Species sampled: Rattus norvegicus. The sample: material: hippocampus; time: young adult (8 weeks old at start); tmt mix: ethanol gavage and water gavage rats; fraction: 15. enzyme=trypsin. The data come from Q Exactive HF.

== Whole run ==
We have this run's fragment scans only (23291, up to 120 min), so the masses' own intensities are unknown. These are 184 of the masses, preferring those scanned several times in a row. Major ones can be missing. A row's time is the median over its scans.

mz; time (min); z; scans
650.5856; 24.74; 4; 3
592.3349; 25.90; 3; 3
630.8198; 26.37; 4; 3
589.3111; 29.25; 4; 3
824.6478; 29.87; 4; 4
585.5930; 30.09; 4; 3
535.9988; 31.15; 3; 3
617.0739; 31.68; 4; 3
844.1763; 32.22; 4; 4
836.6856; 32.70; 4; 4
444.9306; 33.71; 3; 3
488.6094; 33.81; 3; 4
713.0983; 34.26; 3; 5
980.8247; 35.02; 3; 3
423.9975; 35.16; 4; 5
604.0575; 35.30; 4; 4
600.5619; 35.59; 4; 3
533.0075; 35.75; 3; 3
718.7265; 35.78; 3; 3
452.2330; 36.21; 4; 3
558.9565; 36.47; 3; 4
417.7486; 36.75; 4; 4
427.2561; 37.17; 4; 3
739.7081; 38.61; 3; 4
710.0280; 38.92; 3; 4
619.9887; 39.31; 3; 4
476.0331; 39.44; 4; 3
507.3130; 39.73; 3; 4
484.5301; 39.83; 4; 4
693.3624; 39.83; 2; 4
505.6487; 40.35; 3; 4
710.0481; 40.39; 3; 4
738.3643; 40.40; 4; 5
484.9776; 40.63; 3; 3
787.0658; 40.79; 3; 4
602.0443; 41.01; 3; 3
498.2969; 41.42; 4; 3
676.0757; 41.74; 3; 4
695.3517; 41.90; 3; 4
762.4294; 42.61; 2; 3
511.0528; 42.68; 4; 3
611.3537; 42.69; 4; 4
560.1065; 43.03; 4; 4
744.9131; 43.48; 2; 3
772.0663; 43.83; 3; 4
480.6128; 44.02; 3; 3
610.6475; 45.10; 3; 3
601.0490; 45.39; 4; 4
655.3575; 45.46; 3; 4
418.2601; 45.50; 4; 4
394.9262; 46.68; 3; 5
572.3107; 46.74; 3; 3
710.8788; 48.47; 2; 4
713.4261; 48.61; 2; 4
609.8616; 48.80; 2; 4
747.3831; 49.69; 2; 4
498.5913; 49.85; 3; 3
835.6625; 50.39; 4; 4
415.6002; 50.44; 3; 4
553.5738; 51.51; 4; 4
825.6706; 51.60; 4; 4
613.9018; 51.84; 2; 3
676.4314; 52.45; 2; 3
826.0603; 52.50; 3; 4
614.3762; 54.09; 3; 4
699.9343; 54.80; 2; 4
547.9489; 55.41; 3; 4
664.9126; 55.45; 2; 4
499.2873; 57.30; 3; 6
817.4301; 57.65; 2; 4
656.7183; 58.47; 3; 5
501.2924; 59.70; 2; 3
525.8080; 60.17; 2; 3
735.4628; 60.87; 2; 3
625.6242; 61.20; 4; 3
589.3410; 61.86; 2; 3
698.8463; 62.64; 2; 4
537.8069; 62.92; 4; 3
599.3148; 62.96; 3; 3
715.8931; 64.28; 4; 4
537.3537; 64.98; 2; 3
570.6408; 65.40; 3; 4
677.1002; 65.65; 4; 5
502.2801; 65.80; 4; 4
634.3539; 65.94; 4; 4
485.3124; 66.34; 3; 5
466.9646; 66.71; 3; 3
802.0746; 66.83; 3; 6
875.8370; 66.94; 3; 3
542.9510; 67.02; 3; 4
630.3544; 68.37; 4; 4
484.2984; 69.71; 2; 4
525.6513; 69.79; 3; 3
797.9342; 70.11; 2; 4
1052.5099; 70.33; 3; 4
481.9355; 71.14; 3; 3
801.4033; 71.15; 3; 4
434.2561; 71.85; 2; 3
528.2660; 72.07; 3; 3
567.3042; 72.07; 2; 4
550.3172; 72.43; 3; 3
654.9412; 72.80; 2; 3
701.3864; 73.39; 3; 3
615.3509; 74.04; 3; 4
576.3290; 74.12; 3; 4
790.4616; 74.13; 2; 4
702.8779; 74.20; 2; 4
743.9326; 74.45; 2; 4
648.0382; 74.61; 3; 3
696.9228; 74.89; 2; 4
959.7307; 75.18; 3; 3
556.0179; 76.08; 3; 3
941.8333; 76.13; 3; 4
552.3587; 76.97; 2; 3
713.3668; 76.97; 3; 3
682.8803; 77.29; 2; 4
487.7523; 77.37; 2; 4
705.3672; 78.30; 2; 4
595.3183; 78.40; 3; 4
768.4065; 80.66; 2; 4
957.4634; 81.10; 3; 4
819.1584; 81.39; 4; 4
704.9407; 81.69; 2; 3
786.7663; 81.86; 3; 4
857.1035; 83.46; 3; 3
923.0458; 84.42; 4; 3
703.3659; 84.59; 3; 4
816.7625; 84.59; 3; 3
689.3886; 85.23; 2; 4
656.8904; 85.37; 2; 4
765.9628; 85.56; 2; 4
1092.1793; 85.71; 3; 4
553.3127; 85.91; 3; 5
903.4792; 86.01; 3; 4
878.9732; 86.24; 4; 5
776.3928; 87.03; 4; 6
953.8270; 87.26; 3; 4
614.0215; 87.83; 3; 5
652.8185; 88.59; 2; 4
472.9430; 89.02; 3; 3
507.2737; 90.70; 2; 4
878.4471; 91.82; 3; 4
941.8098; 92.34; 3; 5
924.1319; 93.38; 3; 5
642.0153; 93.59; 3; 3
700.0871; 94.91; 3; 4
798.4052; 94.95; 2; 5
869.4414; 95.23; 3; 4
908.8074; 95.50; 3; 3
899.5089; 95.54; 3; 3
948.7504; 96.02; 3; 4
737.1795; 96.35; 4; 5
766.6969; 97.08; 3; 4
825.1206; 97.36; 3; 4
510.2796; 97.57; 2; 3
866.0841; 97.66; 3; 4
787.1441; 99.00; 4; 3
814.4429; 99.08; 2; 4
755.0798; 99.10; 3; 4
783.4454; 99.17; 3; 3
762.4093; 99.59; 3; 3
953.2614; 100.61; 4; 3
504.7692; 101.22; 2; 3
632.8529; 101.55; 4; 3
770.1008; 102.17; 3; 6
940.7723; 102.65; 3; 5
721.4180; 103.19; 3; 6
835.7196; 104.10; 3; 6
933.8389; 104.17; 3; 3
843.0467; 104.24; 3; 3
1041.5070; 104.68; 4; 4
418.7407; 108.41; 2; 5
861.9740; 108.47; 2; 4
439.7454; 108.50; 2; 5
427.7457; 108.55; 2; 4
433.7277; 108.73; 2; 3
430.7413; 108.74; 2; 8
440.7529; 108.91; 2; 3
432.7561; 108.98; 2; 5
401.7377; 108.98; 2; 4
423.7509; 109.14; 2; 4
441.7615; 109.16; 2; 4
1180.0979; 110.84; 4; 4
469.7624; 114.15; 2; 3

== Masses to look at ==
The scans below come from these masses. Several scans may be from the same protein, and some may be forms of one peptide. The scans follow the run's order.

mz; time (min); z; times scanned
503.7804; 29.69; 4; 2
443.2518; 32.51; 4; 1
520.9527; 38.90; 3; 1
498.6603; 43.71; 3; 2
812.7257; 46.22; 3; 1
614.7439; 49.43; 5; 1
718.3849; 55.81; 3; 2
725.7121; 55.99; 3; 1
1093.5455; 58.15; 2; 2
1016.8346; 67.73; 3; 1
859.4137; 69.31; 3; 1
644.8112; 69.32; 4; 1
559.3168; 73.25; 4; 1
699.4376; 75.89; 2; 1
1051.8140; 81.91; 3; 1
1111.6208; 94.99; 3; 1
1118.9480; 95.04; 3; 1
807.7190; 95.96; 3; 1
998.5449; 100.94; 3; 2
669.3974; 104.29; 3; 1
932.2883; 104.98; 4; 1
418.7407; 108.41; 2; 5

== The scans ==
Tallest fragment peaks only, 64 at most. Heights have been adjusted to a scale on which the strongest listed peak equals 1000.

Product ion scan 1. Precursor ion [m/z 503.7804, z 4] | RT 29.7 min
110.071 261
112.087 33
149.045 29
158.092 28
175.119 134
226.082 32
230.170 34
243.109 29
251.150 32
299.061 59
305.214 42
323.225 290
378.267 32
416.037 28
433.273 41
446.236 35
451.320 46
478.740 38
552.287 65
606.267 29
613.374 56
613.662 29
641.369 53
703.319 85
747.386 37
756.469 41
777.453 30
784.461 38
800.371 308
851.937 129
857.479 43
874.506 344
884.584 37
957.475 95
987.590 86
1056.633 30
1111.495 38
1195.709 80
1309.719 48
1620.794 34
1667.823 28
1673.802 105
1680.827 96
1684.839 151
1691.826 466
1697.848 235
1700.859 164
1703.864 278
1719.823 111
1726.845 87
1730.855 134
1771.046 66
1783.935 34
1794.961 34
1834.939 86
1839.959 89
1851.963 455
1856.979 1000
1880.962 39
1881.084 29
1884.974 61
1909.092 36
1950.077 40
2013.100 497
Interpretation: (tmtpro)-FK(tmtpro)GDRPPC(cam)SPSR
Certainty: highly likely, 90%
Protein: Polypyrimidine tract-binding protein 3 (Ptbp3, Q9Z118)
Labelled peaks:
y1	175.119
y4	446.236
y5	606.267
y6	703.319
y7	800.371
y8²⁺	478.740
b2	884.584
b4	1056.633
y1-NH3	158.092
y10-NH3	1111.495
b5-NH3	1195.709
immonium R-NH3	112.087
whole tag	305.214

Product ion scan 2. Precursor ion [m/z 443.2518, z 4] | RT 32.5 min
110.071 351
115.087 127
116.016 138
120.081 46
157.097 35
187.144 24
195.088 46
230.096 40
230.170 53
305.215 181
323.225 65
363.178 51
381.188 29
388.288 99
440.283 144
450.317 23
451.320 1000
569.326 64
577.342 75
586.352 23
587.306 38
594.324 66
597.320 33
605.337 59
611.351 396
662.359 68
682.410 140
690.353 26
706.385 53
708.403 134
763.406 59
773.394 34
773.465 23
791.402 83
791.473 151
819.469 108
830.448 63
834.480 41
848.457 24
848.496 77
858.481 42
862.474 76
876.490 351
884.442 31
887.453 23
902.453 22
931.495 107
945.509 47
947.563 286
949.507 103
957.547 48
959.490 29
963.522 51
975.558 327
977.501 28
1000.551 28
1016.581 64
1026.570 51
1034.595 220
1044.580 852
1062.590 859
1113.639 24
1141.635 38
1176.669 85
Interpretation: (tmtpro)-LTYHGVSPC(cam)K(tmtpro)
Certainty: almost certain, 99%
Protein: E3 ubiquitin-protein ligase RNF14 (Rnf14, A6J3G1)
Labelled peaks:
y1	451.320
y2	611.351
y3	708.403
b3	682.410
b4	819.469
b5	876.490
b6	975.558
b7	1062.590
y2-NH3	594.324
b5-H2O	858.481
b6-H2O	957.547
b7-H2O	1044.580
b8-H2O	1141.635
a4	791.473
a5	848.496
a6	947.563
a7	1034.595
int. GV	157.097
int. HG	195.088
int. HGVS	381.188
immonium H	110.071
whole tag	305.215

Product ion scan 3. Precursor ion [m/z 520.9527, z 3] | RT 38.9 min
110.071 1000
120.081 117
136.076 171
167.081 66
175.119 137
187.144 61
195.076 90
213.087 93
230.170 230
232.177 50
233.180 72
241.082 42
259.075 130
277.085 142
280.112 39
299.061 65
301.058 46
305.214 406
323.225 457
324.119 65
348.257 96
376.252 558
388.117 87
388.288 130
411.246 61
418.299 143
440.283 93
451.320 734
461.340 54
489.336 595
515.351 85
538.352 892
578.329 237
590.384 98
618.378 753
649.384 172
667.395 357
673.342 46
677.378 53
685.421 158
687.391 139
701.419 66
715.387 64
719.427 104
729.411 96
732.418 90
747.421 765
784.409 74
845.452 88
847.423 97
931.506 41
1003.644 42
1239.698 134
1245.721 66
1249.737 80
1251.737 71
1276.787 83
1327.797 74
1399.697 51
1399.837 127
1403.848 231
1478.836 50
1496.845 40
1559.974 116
Interpretation: (tmtpro)-ALEEM(ox)ESK(tmtpro)
Certainty: almost certain, 99%
Protein: E3 ubiquitin-protein ligase RNF14 (Rnf14, A6J3G1)
Labelled peaks:
y1	451.320
y2	538.352
y3	667.395
b1	376.252
b2	489.336
b3	618.378
b4	747.421
y3-H2O	649.384
b4-H2O	729.411
a1	348.257
a2	461.340
a3	590.384
a4	719.427
int. EM(ox)-H2O	259.075
int. EM(ox)	277.085
whole tag	305.214

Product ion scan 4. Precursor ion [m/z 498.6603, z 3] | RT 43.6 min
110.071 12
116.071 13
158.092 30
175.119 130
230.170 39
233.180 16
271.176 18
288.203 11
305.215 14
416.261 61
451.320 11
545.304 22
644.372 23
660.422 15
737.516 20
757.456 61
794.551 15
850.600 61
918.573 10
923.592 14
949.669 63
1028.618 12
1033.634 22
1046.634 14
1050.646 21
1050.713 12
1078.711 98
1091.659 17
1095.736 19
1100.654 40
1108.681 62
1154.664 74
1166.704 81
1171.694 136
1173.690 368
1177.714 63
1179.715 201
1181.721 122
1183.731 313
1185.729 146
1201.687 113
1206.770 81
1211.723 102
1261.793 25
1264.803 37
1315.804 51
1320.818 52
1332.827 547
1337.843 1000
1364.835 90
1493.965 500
Interpretation: (tmtpro)-K(tmtpro)LVEQLR
Certainty: highly likely, 90%
Protein: Guanine nucleotide-binding protein G(I)/G(S)/G(O) subunit gamma-7 (Gng7, P43425)
Labelled peaks:
y1	175.119
y2	288.203
y3	416.261
y4	545.304
y5	644.372
y6	757.456
b1	737.516
b2	850.600
b3	949.669
b4	1078.711
b5	1206.770
y1-NH3	158.092
y2-NH3	271.176
a4	1050.713
precursor	1493.965
whole tag	305.215

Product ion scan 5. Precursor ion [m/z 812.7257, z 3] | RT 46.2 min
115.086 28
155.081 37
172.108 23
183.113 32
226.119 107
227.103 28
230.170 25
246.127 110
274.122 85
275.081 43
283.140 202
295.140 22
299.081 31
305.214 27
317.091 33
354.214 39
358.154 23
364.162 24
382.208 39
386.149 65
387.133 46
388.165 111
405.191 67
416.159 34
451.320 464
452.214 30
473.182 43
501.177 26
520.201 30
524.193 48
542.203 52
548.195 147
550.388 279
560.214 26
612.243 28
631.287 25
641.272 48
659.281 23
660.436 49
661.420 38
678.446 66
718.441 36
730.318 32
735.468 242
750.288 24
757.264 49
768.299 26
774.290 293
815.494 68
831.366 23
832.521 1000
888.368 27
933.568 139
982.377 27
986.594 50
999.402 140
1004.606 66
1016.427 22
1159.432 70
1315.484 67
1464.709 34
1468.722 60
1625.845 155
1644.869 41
Interpretation: C(cam)LNC(cam)PEPQC(cam)SSVATPGQVK(tmtpro)
Certainty: almost certain, 99%
Protein: E3 ubiquitin-protein ligase RNF14 (Rnf14, A6J3G1)
Labelled peaks:
y1	451.320
y2	550.388
y3	678.446
y4	735.468
y5	832.521
y6	933.568
y7	1004.606
b2	274.122
b3	388.165
b4	548.195
b6	774.290
b8	999.402
b9	1159.432
y3-H2O	660.436
y3-NH3	661.420
y4-NH3	718.441
y5-NH3	815.494
y7-H2O	986.594
y13-H2O	1644.869
b6-NH3	757.264
b8-NH3	982.377
b11-H2O	1315.484
a2	246.127
a4	520.201
int. PG	155.081
int. PQ	226.119
int. PE	227.103
int. NC(cam)	275.081
int. PGQ	283.140
int. PGQV	382.208
int. PQC(cam)	386.149
int. C(cam)PE	387.133
int. PEPQ	452.214
int. PQC(cam)S	473.182
int. NC(cam)PE	501.177
int. PQC(cam)SS	560.214
int. PEPQC(cam)	612.243
int. PQC(cam)SSV	659.281
whole tag	305.214

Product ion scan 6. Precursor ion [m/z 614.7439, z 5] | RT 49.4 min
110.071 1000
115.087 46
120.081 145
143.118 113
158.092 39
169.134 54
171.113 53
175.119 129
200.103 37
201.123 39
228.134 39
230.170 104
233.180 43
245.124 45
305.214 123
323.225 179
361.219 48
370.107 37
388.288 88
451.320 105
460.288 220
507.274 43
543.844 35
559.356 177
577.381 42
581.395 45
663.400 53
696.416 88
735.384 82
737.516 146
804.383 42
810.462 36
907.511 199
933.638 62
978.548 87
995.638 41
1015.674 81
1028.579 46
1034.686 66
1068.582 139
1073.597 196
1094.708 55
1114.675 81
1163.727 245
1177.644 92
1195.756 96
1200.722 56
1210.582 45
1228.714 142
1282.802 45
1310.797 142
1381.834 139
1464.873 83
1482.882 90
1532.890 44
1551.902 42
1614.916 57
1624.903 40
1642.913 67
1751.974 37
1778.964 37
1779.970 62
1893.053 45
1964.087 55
Interpretation: (tmtpro)-K(tmtpro)PVTEFATC(cam)HLAQAPNHVVVSR
Certainty: almost certain, 99%
Protein: Serotransferrin (Tf, P12346)
Labelled peaks:
y1	175.119
y3	361.219
y4	460.288
y5	559.356
y6	696.416
y7	810.462
y8	907.511
y9	978.548
y11	1177.644
b1	737.516
b3	933.638
b4	1034.686
b5	1163.727
b6	1310.797
b7	1381.834
b8	1482.882
b9	1642.913
b10	1779.970
b11	1893.053
b12	1964.087
y1-NH3	158.092
y2-NH3	245.124
b8-H2O	1464.873
b9-H2O	1624.903
a6	1282.802
a9	1614.916
a10	1751.974
int. AQ	200.103
int. VT	201.123
immonium H	110.071
immonium F	120.081
whole tag	305.214

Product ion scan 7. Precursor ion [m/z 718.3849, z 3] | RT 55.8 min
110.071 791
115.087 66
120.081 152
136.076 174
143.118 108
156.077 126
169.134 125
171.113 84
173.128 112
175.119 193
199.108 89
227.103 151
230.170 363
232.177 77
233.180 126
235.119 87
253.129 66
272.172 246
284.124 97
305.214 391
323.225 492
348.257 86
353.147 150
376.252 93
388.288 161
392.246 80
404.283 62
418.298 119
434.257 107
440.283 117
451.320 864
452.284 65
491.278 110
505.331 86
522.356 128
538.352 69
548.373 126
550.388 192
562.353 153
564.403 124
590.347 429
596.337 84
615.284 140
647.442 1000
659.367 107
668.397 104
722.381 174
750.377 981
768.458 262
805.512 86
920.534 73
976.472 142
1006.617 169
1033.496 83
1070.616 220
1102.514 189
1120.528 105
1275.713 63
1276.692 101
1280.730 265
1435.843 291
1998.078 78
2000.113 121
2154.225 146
Interpretation: (tmtpro)-EGVC(cam)PEGSIDSAPVK(tmtpro)
Certainty: almost certain, 99%
Protein: Serotransferrin (Tf, P12346)
Labelled peaks:
y1	451.320
y2	550.388
y3	647.442
y5	805.512
y6	920.534
b1	434.257
b2	491.278
b3	590.347
b4	750.377
b6	976.472
b7	1033.496
b8	1120.528
b8-H2O	1102.514
a3	562.353
a4	722.381
int. PEG	284.124
whole tag	305.214

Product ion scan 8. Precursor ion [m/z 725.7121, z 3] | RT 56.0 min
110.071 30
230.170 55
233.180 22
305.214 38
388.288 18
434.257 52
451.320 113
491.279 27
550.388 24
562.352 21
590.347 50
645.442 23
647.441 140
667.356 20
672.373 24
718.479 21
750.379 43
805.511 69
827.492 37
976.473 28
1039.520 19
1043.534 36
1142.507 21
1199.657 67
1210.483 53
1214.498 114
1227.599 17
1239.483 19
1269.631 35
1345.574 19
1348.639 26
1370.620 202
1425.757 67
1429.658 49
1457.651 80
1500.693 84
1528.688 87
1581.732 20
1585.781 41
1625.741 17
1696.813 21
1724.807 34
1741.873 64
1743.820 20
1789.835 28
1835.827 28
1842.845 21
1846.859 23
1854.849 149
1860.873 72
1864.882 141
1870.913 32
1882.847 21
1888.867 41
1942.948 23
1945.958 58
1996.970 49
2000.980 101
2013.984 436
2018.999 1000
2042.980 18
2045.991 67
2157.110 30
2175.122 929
Relative to scan 7, this peptide measures about 21.98 Da heavier. The peaks in common include scan 7's b2, b3, b4, b6, y1, y2, y3 and y5.
Interpretation: (tmtpro)-EGVC(cam)PEGSIDSAPVK(tmtpro) plus a sodium ion in place of a proton (+21.982 Da), site not determined
Certainty: highly likely, 90%
Protein: Serotransferrin (Tf, P12346)
Labelled peaks:
y1	451.320
y2	550.388
y3	647.441
y4	718.479
y5	805.511
y9	1199.657
y11	1425.757
y12	1585.781
y14	1741.873
b1	434.257
b2	491.279
b3	590.347
b4	750.379
b6	976.473
b10	1370.620
b11	1457.651
b12	1528.688
b13	1625.741
b14	1724.807
a3	562.352
a11	1429.658
a12	1500.693
a14	1696.813
precursor	2175.122
whole tag	305.214

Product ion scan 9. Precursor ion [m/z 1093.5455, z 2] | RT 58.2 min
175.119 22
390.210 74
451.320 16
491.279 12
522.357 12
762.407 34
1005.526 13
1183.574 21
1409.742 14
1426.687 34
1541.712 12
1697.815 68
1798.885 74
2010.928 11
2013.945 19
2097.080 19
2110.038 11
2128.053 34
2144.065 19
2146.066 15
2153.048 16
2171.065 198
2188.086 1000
Interpretation: (tmtpro)-ADRDQYELLC(cam)LDNTR
Certainty: highly likely, 90%
Protein: Serotransferrin (Tf, P12346)
Labelled peaks:
y1	175.119
y3	390.210
b2	491.279
b4	762.407

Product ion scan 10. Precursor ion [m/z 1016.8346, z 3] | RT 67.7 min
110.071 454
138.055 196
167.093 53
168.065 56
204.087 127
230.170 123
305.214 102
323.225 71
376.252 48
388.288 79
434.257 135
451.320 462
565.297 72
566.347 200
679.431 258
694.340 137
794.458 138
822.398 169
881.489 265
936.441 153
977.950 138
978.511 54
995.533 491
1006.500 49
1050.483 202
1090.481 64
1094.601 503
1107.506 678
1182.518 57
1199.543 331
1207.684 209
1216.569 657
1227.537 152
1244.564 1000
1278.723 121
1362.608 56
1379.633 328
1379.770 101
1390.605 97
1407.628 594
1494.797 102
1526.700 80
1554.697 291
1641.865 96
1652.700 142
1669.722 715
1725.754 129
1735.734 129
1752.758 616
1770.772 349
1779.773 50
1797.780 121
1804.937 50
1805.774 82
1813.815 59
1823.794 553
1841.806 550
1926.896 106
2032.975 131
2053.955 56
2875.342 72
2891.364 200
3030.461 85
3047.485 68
Interpretation: (tmtpro)-EMEQNNGHYFDTAIVNSDLDK(tmtpro)
Certainty: almost certain, 99%
Protein: Protein PALS1 (Pals1, B4F7E7)
Labelled peaks:
y1	451.320
y2	566.347
y3	679.431
y4	794.458
y5	881.489
y6	995.533
y7	1094.601
y8	1207.684
y9	1278.723
y10	1379.770
y11	1494.797
y12	1641.865
y13	1804.937
b1	434.257
b2	565.297
b3	694.340
b4	822.398
b5	936.441
b6	1050.483
b7	1107.506
b8	1244.564
b9	1407.628
b10	1554.697
b11	1669.722
b12	1770.772
b13	1841.806
b14²⁺	977.950
b15	2053.955
y6-NH3	978.511
b7-NH3	1090.481
b8-NH3	1227.537
b9-NH3	1390.605
b11-NH3	1652.700
b12-H2O	1752.758
b13-H2O	1823.794
a8	1216.569
a9	1379.633
a10	1526.700
a13	1813.815
immonium H	110.071
whole tag	305.214

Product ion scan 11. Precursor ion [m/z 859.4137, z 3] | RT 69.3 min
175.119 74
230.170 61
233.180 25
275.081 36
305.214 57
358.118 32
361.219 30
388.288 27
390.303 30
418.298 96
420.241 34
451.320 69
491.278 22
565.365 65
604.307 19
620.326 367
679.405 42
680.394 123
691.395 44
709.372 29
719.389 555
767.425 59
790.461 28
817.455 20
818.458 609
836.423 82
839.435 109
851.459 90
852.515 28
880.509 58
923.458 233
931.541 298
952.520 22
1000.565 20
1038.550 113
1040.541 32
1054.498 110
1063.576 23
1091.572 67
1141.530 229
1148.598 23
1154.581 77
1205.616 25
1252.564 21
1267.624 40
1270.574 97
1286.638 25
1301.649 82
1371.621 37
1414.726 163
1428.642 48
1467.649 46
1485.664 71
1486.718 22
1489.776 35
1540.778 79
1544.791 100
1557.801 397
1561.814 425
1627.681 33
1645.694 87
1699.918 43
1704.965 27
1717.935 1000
Interpretation: (tmtpro)-DAEVVLC(cam)GGTESMSQSPYSVR
Certainty: almost certain, 99%
Protein: 3-ketoacyl-CoA thiolase, mitochondrial (Acaa2, P13437)
Labelled peaks:
y1	175.119
y3	361.219
y7	836.423
y8	923.458
y9	1054.498
y10	1141.530
y11	1270.574
y12	1371.621
y13	1428.642
y14	1485.664
y15	1645.694
b1	420.241
b2	491.278
b3	620.326
b4	719.389
b5	818.458
b6	931.541
b7	1091.572
b8	1148.598
b9	1205.616
y5-NH3	604.307
y11-H2O	1252.564
y14-H2O	1467.649
y15-H2O	1627.681
a4	691.395
a5	790.461
a7	1063.576
int. C(cam)GG	275.081
whole tag	305.214
Probably co-isolated: (tmtpro)-LFDSIC(cam)NNK(tmtpro)/2 at m/z 859.97, with y1 451.320, b2 565.365, y3 679.405, b3 680.394, b4 767.425, y4 839.435, b5 880.509, y5 952.520, b6 1040.541, b7 1154.581, y8 1301.649

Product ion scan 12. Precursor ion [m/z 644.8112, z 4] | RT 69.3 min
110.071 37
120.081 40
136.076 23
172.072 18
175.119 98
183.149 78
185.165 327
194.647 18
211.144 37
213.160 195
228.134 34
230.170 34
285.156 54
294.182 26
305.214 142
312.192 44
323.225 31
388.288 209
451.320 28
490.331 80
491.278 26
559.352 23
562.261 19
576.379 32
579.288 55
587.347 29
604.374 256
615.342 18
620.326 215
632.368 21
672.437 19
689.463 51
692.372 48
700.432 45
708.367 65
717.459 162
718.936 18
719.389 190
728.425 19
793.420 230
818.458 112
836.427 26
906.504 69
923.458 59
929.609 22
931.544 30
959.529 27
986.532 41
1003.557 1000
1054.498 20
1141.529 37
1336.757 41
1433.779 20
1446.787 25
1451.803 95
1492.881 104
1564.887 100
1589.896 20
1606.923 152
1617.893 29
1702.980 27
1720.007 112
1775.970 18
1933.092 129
Same neutral mass as scan 11, in a different charge state and at about the same time. Shared peaks include that scan's b4, b5, b6, y1, y7, y8, y9 and y10.
Interpretation: (tmtpro)-DAEVVLC(cam)GGTESMSQSPYSVR
Certainty: almost certain, 99%
Protein: 3-ketoacyl-CoA thiolase, mitochondrial (Acaa2, P13437)
Labelled peaks:
y1	175.119
y6	708.367
y7	836.427
y8	923.458
y9	1054.498
y10	1141.529
b2	491.278
b3	620.326
b4	719.389
b5	818.458
b6	931.544
y10-H2O²⁺	562.261
immonium Y	136.076
whole tag	305.214

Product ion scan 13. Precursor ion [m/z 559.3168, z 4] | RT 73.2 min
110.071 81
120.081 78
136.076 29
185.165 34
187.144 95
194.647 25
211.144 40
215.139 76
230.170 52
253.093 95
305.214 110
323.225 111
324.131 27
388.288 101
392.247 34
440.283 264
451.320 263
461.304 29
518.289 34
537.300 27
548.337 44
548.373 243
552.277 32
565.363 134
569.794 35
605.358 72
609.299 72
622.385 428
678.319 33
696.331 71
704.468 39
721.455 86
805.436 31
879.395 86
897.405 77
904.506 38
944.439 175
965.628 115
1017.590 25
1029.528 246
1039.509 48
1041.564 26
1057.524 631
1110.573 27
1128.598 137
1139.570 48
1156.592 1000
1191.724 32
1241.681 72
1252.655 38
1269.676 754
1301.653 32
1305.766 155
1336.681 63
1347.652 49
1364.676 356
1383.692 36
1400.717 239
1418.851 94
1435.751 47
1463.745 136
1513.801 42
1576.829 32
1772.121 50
Interpretation: (tmtpro)-DHADSNIVIMLVGNK(tmtpro)
Certainty: almost certain, 99%
Protein: Ras-related protein Rab-11A (Rab11a, P62494) (or a close relative)
Labelled peaks:
y1	451.320
y2	565.363
y3	622.385
y4	721.455
b6	944.439
b7	1057.524
b8	1156.592
b9	1269.676
b10	1400.717
b11	1513.801
y2-NH3	548.337
y3-NH3	605.358
b7-H2O	1039.509
b8-NH3	1139.570
b8-H2O²⁺	569.794
b9-NH3	1252.655
b10-NH3	1383.692
a1	392.247
a7	1029.528
a8	1128.598
a9	1241.681
int. HAD	324.131
immonium H	110.071
whole tag	305.214

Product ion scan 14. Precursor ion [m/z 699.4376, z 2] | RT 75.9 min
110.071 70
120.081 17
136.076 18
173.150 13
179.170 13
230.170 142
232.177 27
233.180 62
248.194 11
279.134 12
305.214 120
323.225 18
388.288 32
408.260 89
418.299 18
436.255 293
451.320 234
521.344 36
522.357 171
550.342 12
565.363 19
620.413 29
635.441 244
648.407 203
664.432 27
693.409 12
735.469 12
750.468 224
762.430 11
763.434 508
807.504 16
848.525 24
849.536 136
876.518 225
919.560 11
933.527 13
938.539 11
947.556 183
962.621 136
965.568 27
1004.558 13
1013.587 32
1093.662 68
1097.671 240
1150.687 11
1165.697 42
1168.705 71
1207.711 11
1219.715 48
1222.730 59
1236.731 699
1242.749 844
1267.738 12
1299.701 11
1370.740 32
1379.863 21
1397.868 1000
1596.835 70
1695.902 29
Interpretation: unknown

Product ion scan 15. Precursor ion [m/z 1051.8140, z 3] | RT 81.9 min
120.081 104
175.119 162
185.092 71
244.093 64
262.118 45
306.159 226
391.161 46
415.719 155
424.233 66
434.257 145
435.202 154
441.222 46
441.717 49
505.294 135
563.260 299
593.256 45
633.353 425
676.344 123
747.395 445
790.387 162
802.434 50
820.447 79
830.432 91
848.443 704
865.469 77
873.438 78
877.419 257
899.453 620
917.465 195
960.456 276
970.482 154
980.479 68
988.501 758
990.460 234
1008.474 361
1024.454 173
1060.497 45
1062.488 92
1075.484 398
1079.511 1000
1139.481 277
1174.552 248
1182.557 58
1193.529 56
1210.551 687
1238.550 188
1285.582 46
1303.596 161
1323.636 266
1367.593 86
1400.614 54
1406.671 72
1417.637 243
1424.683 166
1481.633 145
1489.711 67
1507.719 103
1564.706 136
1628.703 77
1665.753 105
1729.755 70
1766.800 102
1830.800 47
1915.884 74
Interpretation: (tmtpro)-EAQNTC(cam)AMLTTFNEVDM(ox)SNIQEMR
Certainty: almost certain, 99%
Protein: Dihydrolipoyllysine-residue succinyltransferase component of 2-oxoglutarate dehydrogenase complex, mitochondrial (Dlst, Q01205)
Labelled peaks:
y1	175.119
y2	306.159
y3	435.202
y4	563.260
y5	676.344
y6	790.387
y7	877.419
y8	1024.454
y9	1139.481
y10	1238.550
y11	1367.593
y12	1481.633
y13	1628.703
y14	1729.755
y15	1830.800
b1	434.257
b2	505.294
b3	633.353
b4	747.395
b5	848.443
b6	1008.474
b7	1079.511
b8	1210.551
b9	1323.636
b10	1424.683
b14	1915.884
y8-CH4SO	960.456
y9-CH4SO	1075.484
y10-CH4SO	1174.552
y11-CH4SO	1303.596
y12-CH4SO	1417.637
y13-CH4SO	1564.706
y14-CH4SO	1665.753
y15-CH4SO	1766.800
b5-H2O	830.432
b6-H2O	990.460
b7-NH3	1062.488
b8-NH3	1193.529
b10-H2O	1406.671
b11-H2O	1507.719
a5	820.447
a6	980.479
a8	1182.557
int. NE	244.093
int. FN	262.118
int. FNE	391.161
immonium F	120.081

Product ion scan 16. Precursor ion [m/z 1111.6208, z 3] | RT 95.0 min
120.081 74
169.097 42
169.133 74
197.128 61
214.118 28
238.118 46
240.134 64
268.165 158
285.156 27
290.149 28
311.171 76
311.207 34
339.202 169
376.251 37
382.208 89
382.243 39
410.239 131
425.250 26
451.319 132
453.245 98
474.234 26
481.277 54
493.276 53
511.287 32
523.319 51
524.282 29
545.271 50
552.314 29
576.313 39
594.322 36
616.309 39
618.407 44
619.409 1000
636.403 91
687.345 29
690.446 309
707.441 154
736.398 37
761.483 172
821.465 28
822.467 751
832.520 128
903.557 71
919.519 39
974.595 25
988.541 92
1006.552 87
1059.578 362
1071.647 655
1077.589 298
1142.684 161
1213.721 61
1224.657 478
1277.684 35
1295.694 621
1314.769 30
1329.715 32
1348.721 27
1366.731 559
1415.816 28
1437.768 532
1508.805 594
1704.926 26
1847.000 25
Interpretation: (tmtpro)-AFLADPSAFAAAAPVAAATTAAPAAAAAPAK(tmtpro)
Certainty: almost certain, 99%
Protein: Large ribosomal subunit protein uL10 (Rplp0, P19945)
Labelled peaks:
y1	451.319
y3	619.409
y4	690.446
y5	761.483
y6	832.520
y7	903.557
y8	974.595
y9	1071.647
y10	1142.684
y11	1213.721
y12	1314.769
y13	1415.816
b1	376.251
b2	523.319
b3	636.403
b4	707.441
b5	822.467
b6	919.519
b7	1006.552
b8	1077.589
b9	1224.657
b10	1295.694
b11	1366.731
b12	1437.768
b13	1508.805
b15	1704.926
b17	1847.000
b7-H2O	988.541
b8-H2O	1059.578
b10-H2O	1277.684
b11-H2O	1348.721
int. AP	169.097
int. PV-CO	169.133
int. PV	197.128
int. AAA	214.118
int. AAP	240.134
int. APV	268.165
int. AAAA	285.156
int. AFA	290.149
int. AAAP	311.171
int. AAPV	339.202
int. PAAAA	382.208
int. PVAAA	410.239
int. PAAAAA	453.245
int. PSAFA	474.234
int. PVAAAT	511.287
int. PSAFAA	545.271
immonium F	120.081

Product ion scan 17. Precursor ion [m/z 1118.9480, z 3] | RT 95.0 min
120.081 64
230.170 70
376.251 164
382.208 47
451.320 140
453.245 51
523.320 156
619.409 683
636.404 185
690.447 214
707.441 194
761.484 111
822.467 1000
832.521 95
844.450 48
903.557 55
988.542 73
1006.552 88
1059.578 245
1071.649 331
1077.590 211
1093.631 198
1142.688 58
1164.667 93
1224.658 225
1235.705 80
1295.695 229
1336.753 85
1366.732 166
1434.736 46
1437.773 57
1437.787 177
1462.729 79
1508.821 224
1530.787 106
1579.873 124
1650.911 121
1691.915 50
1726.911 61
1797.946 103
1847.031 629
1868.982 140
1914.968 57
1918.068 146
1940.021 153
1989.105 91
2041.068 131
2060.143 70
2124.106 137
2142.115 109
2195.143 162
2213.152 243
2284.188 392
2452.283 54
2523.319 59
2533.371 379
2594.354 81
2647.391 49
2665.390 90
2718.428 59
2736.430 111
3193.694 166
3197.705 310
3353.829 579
Interpretation: unknown

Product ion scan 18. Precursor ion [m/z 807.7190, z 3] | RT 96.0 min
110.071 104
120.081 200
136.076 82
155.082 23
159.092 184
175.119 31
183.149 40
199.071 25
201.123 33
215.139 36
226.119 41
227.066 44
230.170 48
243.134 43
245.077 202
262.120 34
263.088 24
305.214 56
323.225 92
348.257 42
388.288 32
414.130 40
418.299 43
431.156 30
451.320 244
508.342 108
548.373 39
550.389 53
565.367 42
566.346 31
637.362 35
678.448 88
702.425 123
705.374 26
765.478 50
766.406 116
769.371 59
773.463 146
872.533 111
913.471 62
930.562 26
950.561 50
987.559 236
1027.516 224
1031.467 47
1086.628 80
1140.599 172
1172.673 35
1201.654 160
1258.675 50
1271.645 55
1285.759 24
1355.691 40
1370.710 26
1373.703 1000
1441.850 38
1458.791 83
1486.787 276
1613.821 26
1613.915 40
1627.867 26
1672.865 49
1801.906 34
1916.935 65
Interpretation: (tmtpro)-LFHAVDVN(deam)GDIWEDEIED
Certainty: almost certain, 99%
Protein: E3 ubiquitin-protein ligase RNF14 (Rnf14, A6J3G1)
Labelled peaks:
y2	263.088
b1	418.299
b2	565.367
b3	702.425
b4	773.463
b5	872.533
b6	987.559
b7	1086.628
b8	1201.654
b9	1258.675
b10	1373.703
b11	1486.787
b12	1672.865
b13	1801.906
b14	1916.935
y2-H2O	245.077
b10-H2O	1355.691
a11	1458.791
int. EI-CO	215.139
int. EI	243.134
int. WED	431.156
immonium H	110.071
immonium F	120.081
immonium W	159.092
whole tag	305.214

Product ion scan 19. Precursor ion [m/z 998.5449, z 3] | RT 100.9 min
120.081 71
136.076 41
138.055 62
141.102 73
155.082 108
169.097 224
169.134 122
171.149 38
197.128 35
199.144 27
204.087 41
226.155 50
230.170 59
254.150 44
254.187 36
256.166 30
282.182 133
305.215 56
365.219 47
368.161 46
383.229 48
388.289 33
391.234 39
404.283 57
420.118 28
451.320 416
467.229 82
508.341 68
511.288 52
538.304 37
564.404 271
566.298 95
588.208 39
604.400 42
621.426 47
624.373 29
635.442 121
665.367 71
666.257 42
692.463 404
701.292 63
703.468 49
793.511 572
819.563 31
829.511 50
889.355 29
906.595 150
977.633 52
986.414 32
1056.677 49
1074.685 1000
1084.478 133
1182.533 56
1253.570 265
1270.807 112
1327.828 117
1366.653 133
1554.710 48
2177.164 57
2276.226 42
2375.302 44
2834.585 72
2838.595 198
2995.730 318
Interpretation: VVGYFVSGC(cam)DPAIMGIGPVPAITGALK(tmtpro)
Certainty: almost certain, 99%
Protein: 3-ketoacyl-CoA thiolase, mitochondrial (Acaa2, P13437)
Labelled peaks:
y1	451.320
y2	564.404
y3	635.442
y4	692.463
y5	793.511
y6	906.595
y7	977.633
y8	1074.685
y10	1270.807
y11	1327.828
b2	199.144
b3	256.166
b5	566.298
b6	665.367
b10	1084.478
y8-H2O	1056.677
a2	171.149
a5	538.304
int. PA-CO	141.102
int. GP	155.082
int. PA	169.097
int. PV-CO	169.134
int. PV	197.128
int. GPV	254.150
int. PAI	282.182
int. PVPA	365.219
int. GYF	368.161
int. PAIT	383.229
int. SGC(cam)D	420.118
int. VGYF	467.229
int. PAITGA	511.288
immonium F	120.081
immonium Y	136.076
whole tag	305.215

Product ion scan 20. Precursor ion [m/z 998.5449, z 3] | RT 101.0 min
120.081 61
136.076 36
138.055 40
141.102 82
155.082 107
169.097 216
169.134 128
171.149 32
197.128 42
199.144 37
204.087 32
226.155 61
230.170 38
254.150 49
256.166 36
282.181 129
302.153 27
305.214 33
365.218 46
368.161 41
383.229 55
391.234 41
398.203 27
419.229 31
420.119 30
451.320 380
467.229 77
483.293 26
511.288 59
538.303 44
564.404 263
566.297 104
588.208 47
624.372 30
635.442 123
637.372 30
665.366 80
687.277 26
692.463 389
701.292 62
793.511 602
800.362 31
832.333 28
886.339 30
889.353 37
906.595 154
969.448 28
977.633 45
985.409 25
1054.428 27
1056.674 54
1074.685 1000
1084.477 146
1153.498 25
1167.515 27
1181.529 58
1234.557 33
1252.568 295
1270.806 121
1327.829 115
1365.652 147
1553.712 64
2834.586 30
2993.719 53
The same precursor as scan 19 and at about the same time. Shared peaks include that scan's y3, y4, y5, y6, y7, y8, y10 and y11.
Interpretation: VVGYFVSGC(cam)DPAIMGIGPVPAITGALK(tmtpro)
Certainty: almost certain, 99%
Protein: 3-ketoacyl-CoA thiolase, mitochondrial (Acaa2, P13437)
Labelled peaks:
y1	451.320
y2	564.404
y3	635.442
y4	692.463
y5	793.511
y6	906.595
y7	977.633
y8	1074.685
y10	1270.806
y11	1327.829
b2	199.144
b3	256.166
b4	419.229
b5	566.297
b6	665.366
b9	969.448
b10	1084.477
b11	1181.529
b12	1252.568
b13	1365.652
b15	1553.712
y8-H2O	1056.674
b12-H2O	1234.557
a2	171.149
a4	391.234
a5	538.303
a6	637.372
int. PA-CO	141.102
int. GP	155.082
int. PA	169.097
int. PV-CO	169.134
int. PV	197.128
int. GPV	254.150
int. PAI	282.181
int. IMG	302.153
int. PVPA	365.218
int. GYF	368.161
int. PAIT	383.229
int. SGC(cam)D	420.119
int. VGYF	467.229
int. PAITGA	511.288
immonium F	120.081
immonium Y	136.076
whole tag	305.214

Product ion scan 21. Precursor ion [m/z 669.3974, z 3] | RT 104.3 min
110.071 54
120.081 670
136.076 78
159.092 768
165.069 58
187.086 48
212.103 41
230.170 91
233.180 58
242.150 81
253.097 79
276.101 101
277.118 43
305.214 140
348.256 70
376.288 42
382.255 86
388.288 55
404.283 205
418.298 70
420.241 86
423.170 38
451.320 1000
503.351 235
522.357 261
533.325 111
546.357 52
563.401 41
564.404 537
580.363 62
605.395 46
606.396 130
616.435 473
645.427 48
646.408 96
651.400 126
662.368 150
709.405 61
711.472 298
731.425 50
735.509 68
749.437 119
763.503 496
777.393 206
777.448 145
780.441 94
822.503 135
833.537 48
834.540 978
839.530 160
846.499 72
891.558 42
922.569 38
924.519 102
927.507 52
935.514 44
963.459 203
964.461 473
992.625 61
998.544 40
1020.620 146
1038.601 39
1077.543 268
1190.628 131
Interpretation: (tmtpro)-VVLFAWM(ox)QFLK(tmtpro)
Certainty: almost certain, 99%
Protein: E3 ubiquitin-protein ligase RNF14 (Rnf14, A6J3G1)
Labelled peaks:
y1	451.320
y2	564.404
y3	711.472
y4	839.530
b1	404.283
b2	503.351
b3	616.435
b4	763.503
b5	834.540
b6	1020.620
y4-NH3	822.503
y5-CH4SO	922.569
a1	376.288
a4	735.509
a6	992.625
int. M(ox)Q	276.101
int. M(ox)QF	423.170
immonium F	120.081
immonium W	159.092
whole tag	305.214

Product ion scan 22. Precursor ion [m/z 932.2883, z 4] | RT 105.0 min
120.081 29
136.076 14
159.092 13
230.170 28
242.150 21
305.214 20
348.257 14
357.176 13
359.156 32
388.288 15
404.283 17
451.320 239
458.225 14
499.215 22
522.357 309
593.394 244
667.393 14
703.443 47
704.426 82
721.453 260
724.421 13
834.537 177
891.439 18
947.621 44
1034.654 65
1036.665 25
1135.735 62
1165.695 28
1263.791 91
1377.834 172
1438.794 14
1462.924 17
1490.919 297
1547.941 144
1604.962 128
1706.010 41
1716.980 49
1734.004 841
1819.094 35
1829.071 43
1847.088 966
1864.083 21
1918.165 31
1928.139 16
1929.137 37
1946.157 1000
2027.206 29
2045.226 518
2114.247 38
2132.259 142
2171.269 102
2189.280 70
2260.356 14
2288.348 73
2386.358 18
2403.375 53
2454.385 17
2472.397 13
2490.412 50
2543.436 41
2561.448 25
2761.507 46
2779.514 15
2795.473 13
Interpretation: (tmtpro)-VK(tmtpro)AEVQNLGGELVVSGVDSAMSLIQAAK(tmtpro)
Certainty: almost certain, 99%
Protein: Catenin alpha-1 (Ctnna1, Q5U302)
Labelled peaks:
y1	451.320
y2	522.357
y3	593.394
y4	721.453
y5	834.537
y6	947.621
y7	1034.654
y8	1165.695
y11	1438.794
b1	404.283
b4	1036.665
b5	1135.735
b6	1263.791
b7	1377.834
b8	1490.919
b9	1547.941
b10	1604.962
b11	1734.004
b12	1847.088
b13	1946.157
b14	2045.226
b15	2132.259
b16	2189.280
b17	2288.348
b18	2403.375
b19	2490.412
b20	2561.448
b22	2779.514
y4-H2O	703.443
y4-NH3	704.426
b11-NH3	1716.980
b12-H2O	1829.071
b13-H2O	1928.139
b13-NH3	1929.137
b14-H2O	2027.206
b15-H2O	2114.247
b16-H2O	2171.269
b18-NH3	2386.358
b19-H2O	2472.397
b20-H2O	2543.436
b22-H2O	2761.507
a8	1462.924
a11	1706.010
a12	1819.094
a13	1918.165
a17	2260.356
int. IQ	242.150
int. EVQ	357.176
int. SGVD	359.156
whole tag	305.214

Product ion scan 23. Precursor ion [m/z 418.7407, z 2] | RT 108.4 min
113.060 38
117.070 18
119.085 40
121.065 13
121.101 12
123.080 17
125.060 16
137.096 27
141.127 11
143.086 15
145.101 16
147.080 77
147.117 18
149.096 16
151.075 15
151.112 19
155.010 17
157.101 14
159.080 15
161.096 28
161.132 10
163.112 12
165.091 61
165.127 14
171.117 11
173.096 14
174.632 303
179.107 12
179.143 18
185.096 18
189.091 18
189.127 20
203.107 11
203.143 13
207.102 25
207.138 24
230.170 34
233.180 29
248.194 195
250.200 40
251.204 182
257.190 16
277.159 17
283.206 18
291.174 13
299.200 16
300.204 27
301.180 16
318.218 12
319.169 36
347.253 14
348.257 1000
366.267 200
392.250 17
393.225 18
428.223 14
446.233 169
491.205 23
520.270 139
Interpretation: unidentified

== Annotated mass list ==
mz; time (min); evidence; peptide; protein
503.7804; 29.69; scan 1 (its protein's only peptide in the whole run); (tmtpro)-FK(tmtpro)GDRPPC(cam)SPSR; Ptbp3 (rests on one peptide)
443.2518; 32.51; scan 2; (tmtpro)-LTYHGVSPC(cam)K(tmtpro); Rnf14
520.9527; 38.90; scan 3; (tmtpro)-ALEEM(ox)ESK(tmtpro); Rnf14
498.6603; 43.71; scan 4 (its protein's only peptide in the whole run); (tmtpro)-K(tmtpro)LVEQLR; Gng7 (rests on one peptide)
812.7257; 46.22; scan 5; C(cam)LNC(cam)PEPQC(cam)SSVATPGQVK(tmtpro); Rnf14
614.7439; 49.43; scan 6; (tmtpro)-K(tmtpro)PVTEFATC(cam)HLAQAPNHVVVSR; Tf
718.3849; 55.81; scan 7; (tmtpro)-EGVC(cam)PEGSIDSAPVK(tmtpro); Tf
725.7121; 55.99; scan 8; (tmtpro)-EGVC(cam)PEGSIDSAPVK(tmtpro) with a sodium ion in place of a proton (+21.982 Da); the site is not settled; Tf
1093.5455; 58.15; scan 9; (tmtpro)-ADRDQYELLC(cam)LDNTR; Tf
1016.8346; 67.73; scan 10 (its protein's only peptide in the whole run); (tmtpro)-EMEQNNGHYFDTAIVNSDLDK(tmtpro); Pals1 (rests on one peptide)
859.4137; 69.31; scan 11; (tmtpro)-DAEVVLC(cam)GGTESMSQSPYSVR; Acaa2
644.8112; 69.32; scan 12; (tmtpro)-DAEVVLC(cam)GGTESMSQSPYSVR; Acaa2
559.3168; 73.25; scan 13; (tmtpro)-DHADSNIVIMLVGNK(tmtpro); Rab11a (or a close relative)
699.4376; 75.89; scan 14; not assigned; -
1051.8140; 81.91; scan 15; (tmtpro)-EAQNTC(cam)AMLTTFNEVDM(ox)SNIQEMR; Dlst
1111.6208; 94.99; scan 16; (tmtpro)-AFLADPSAFAAAAPVAAATTAAPAAAAAPAK(tmtpro); Rplp0
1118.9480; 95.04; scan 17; not assigned; -
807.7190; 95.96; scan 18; (tmtpro)-LFHAVDVN(deam)GDIWEDEIED; Rnf14
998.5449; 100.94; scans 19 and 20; VVGYFVSGC(cam)DPAIMGIGPVPAITGALK(tmtpro); Acaa2
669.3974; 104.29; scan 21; (tmtpro)-VVLFAWM(ox)QFLK(tmtpro); Rnf14
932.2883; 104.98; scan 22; (tmtpro)-VK(tmtpro)AEVQNLGGELVVSGVDSAMSLIQAAK(tmtpro); Ctnna1
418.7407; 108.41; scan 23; not assigned; -

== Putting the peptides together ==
- Scans 2, 3, 5, 18 and 21: 5 peptides of E3 ubiquitin-protein ligase RNF14 (Rnf14, A6J3G1). These scans cover residues 121-131, 267-285, 347-356, 392-399 and 462-479 of its 479 residues.
- Scans 6, 7, 8 and 9: 3 peptides of Serotransferrin (Tf, P12346). These scans cover residues 237-251, 347-361 and 588-609 of its 698 residues.
- Scans 11, 12, 19 and 20: 2 peptides of 3-ketoacyl-CoA thiolase, mitochondrial (Acaa2, P13437). These scans cover residues 110-130 and 279-305 of its 397 residues.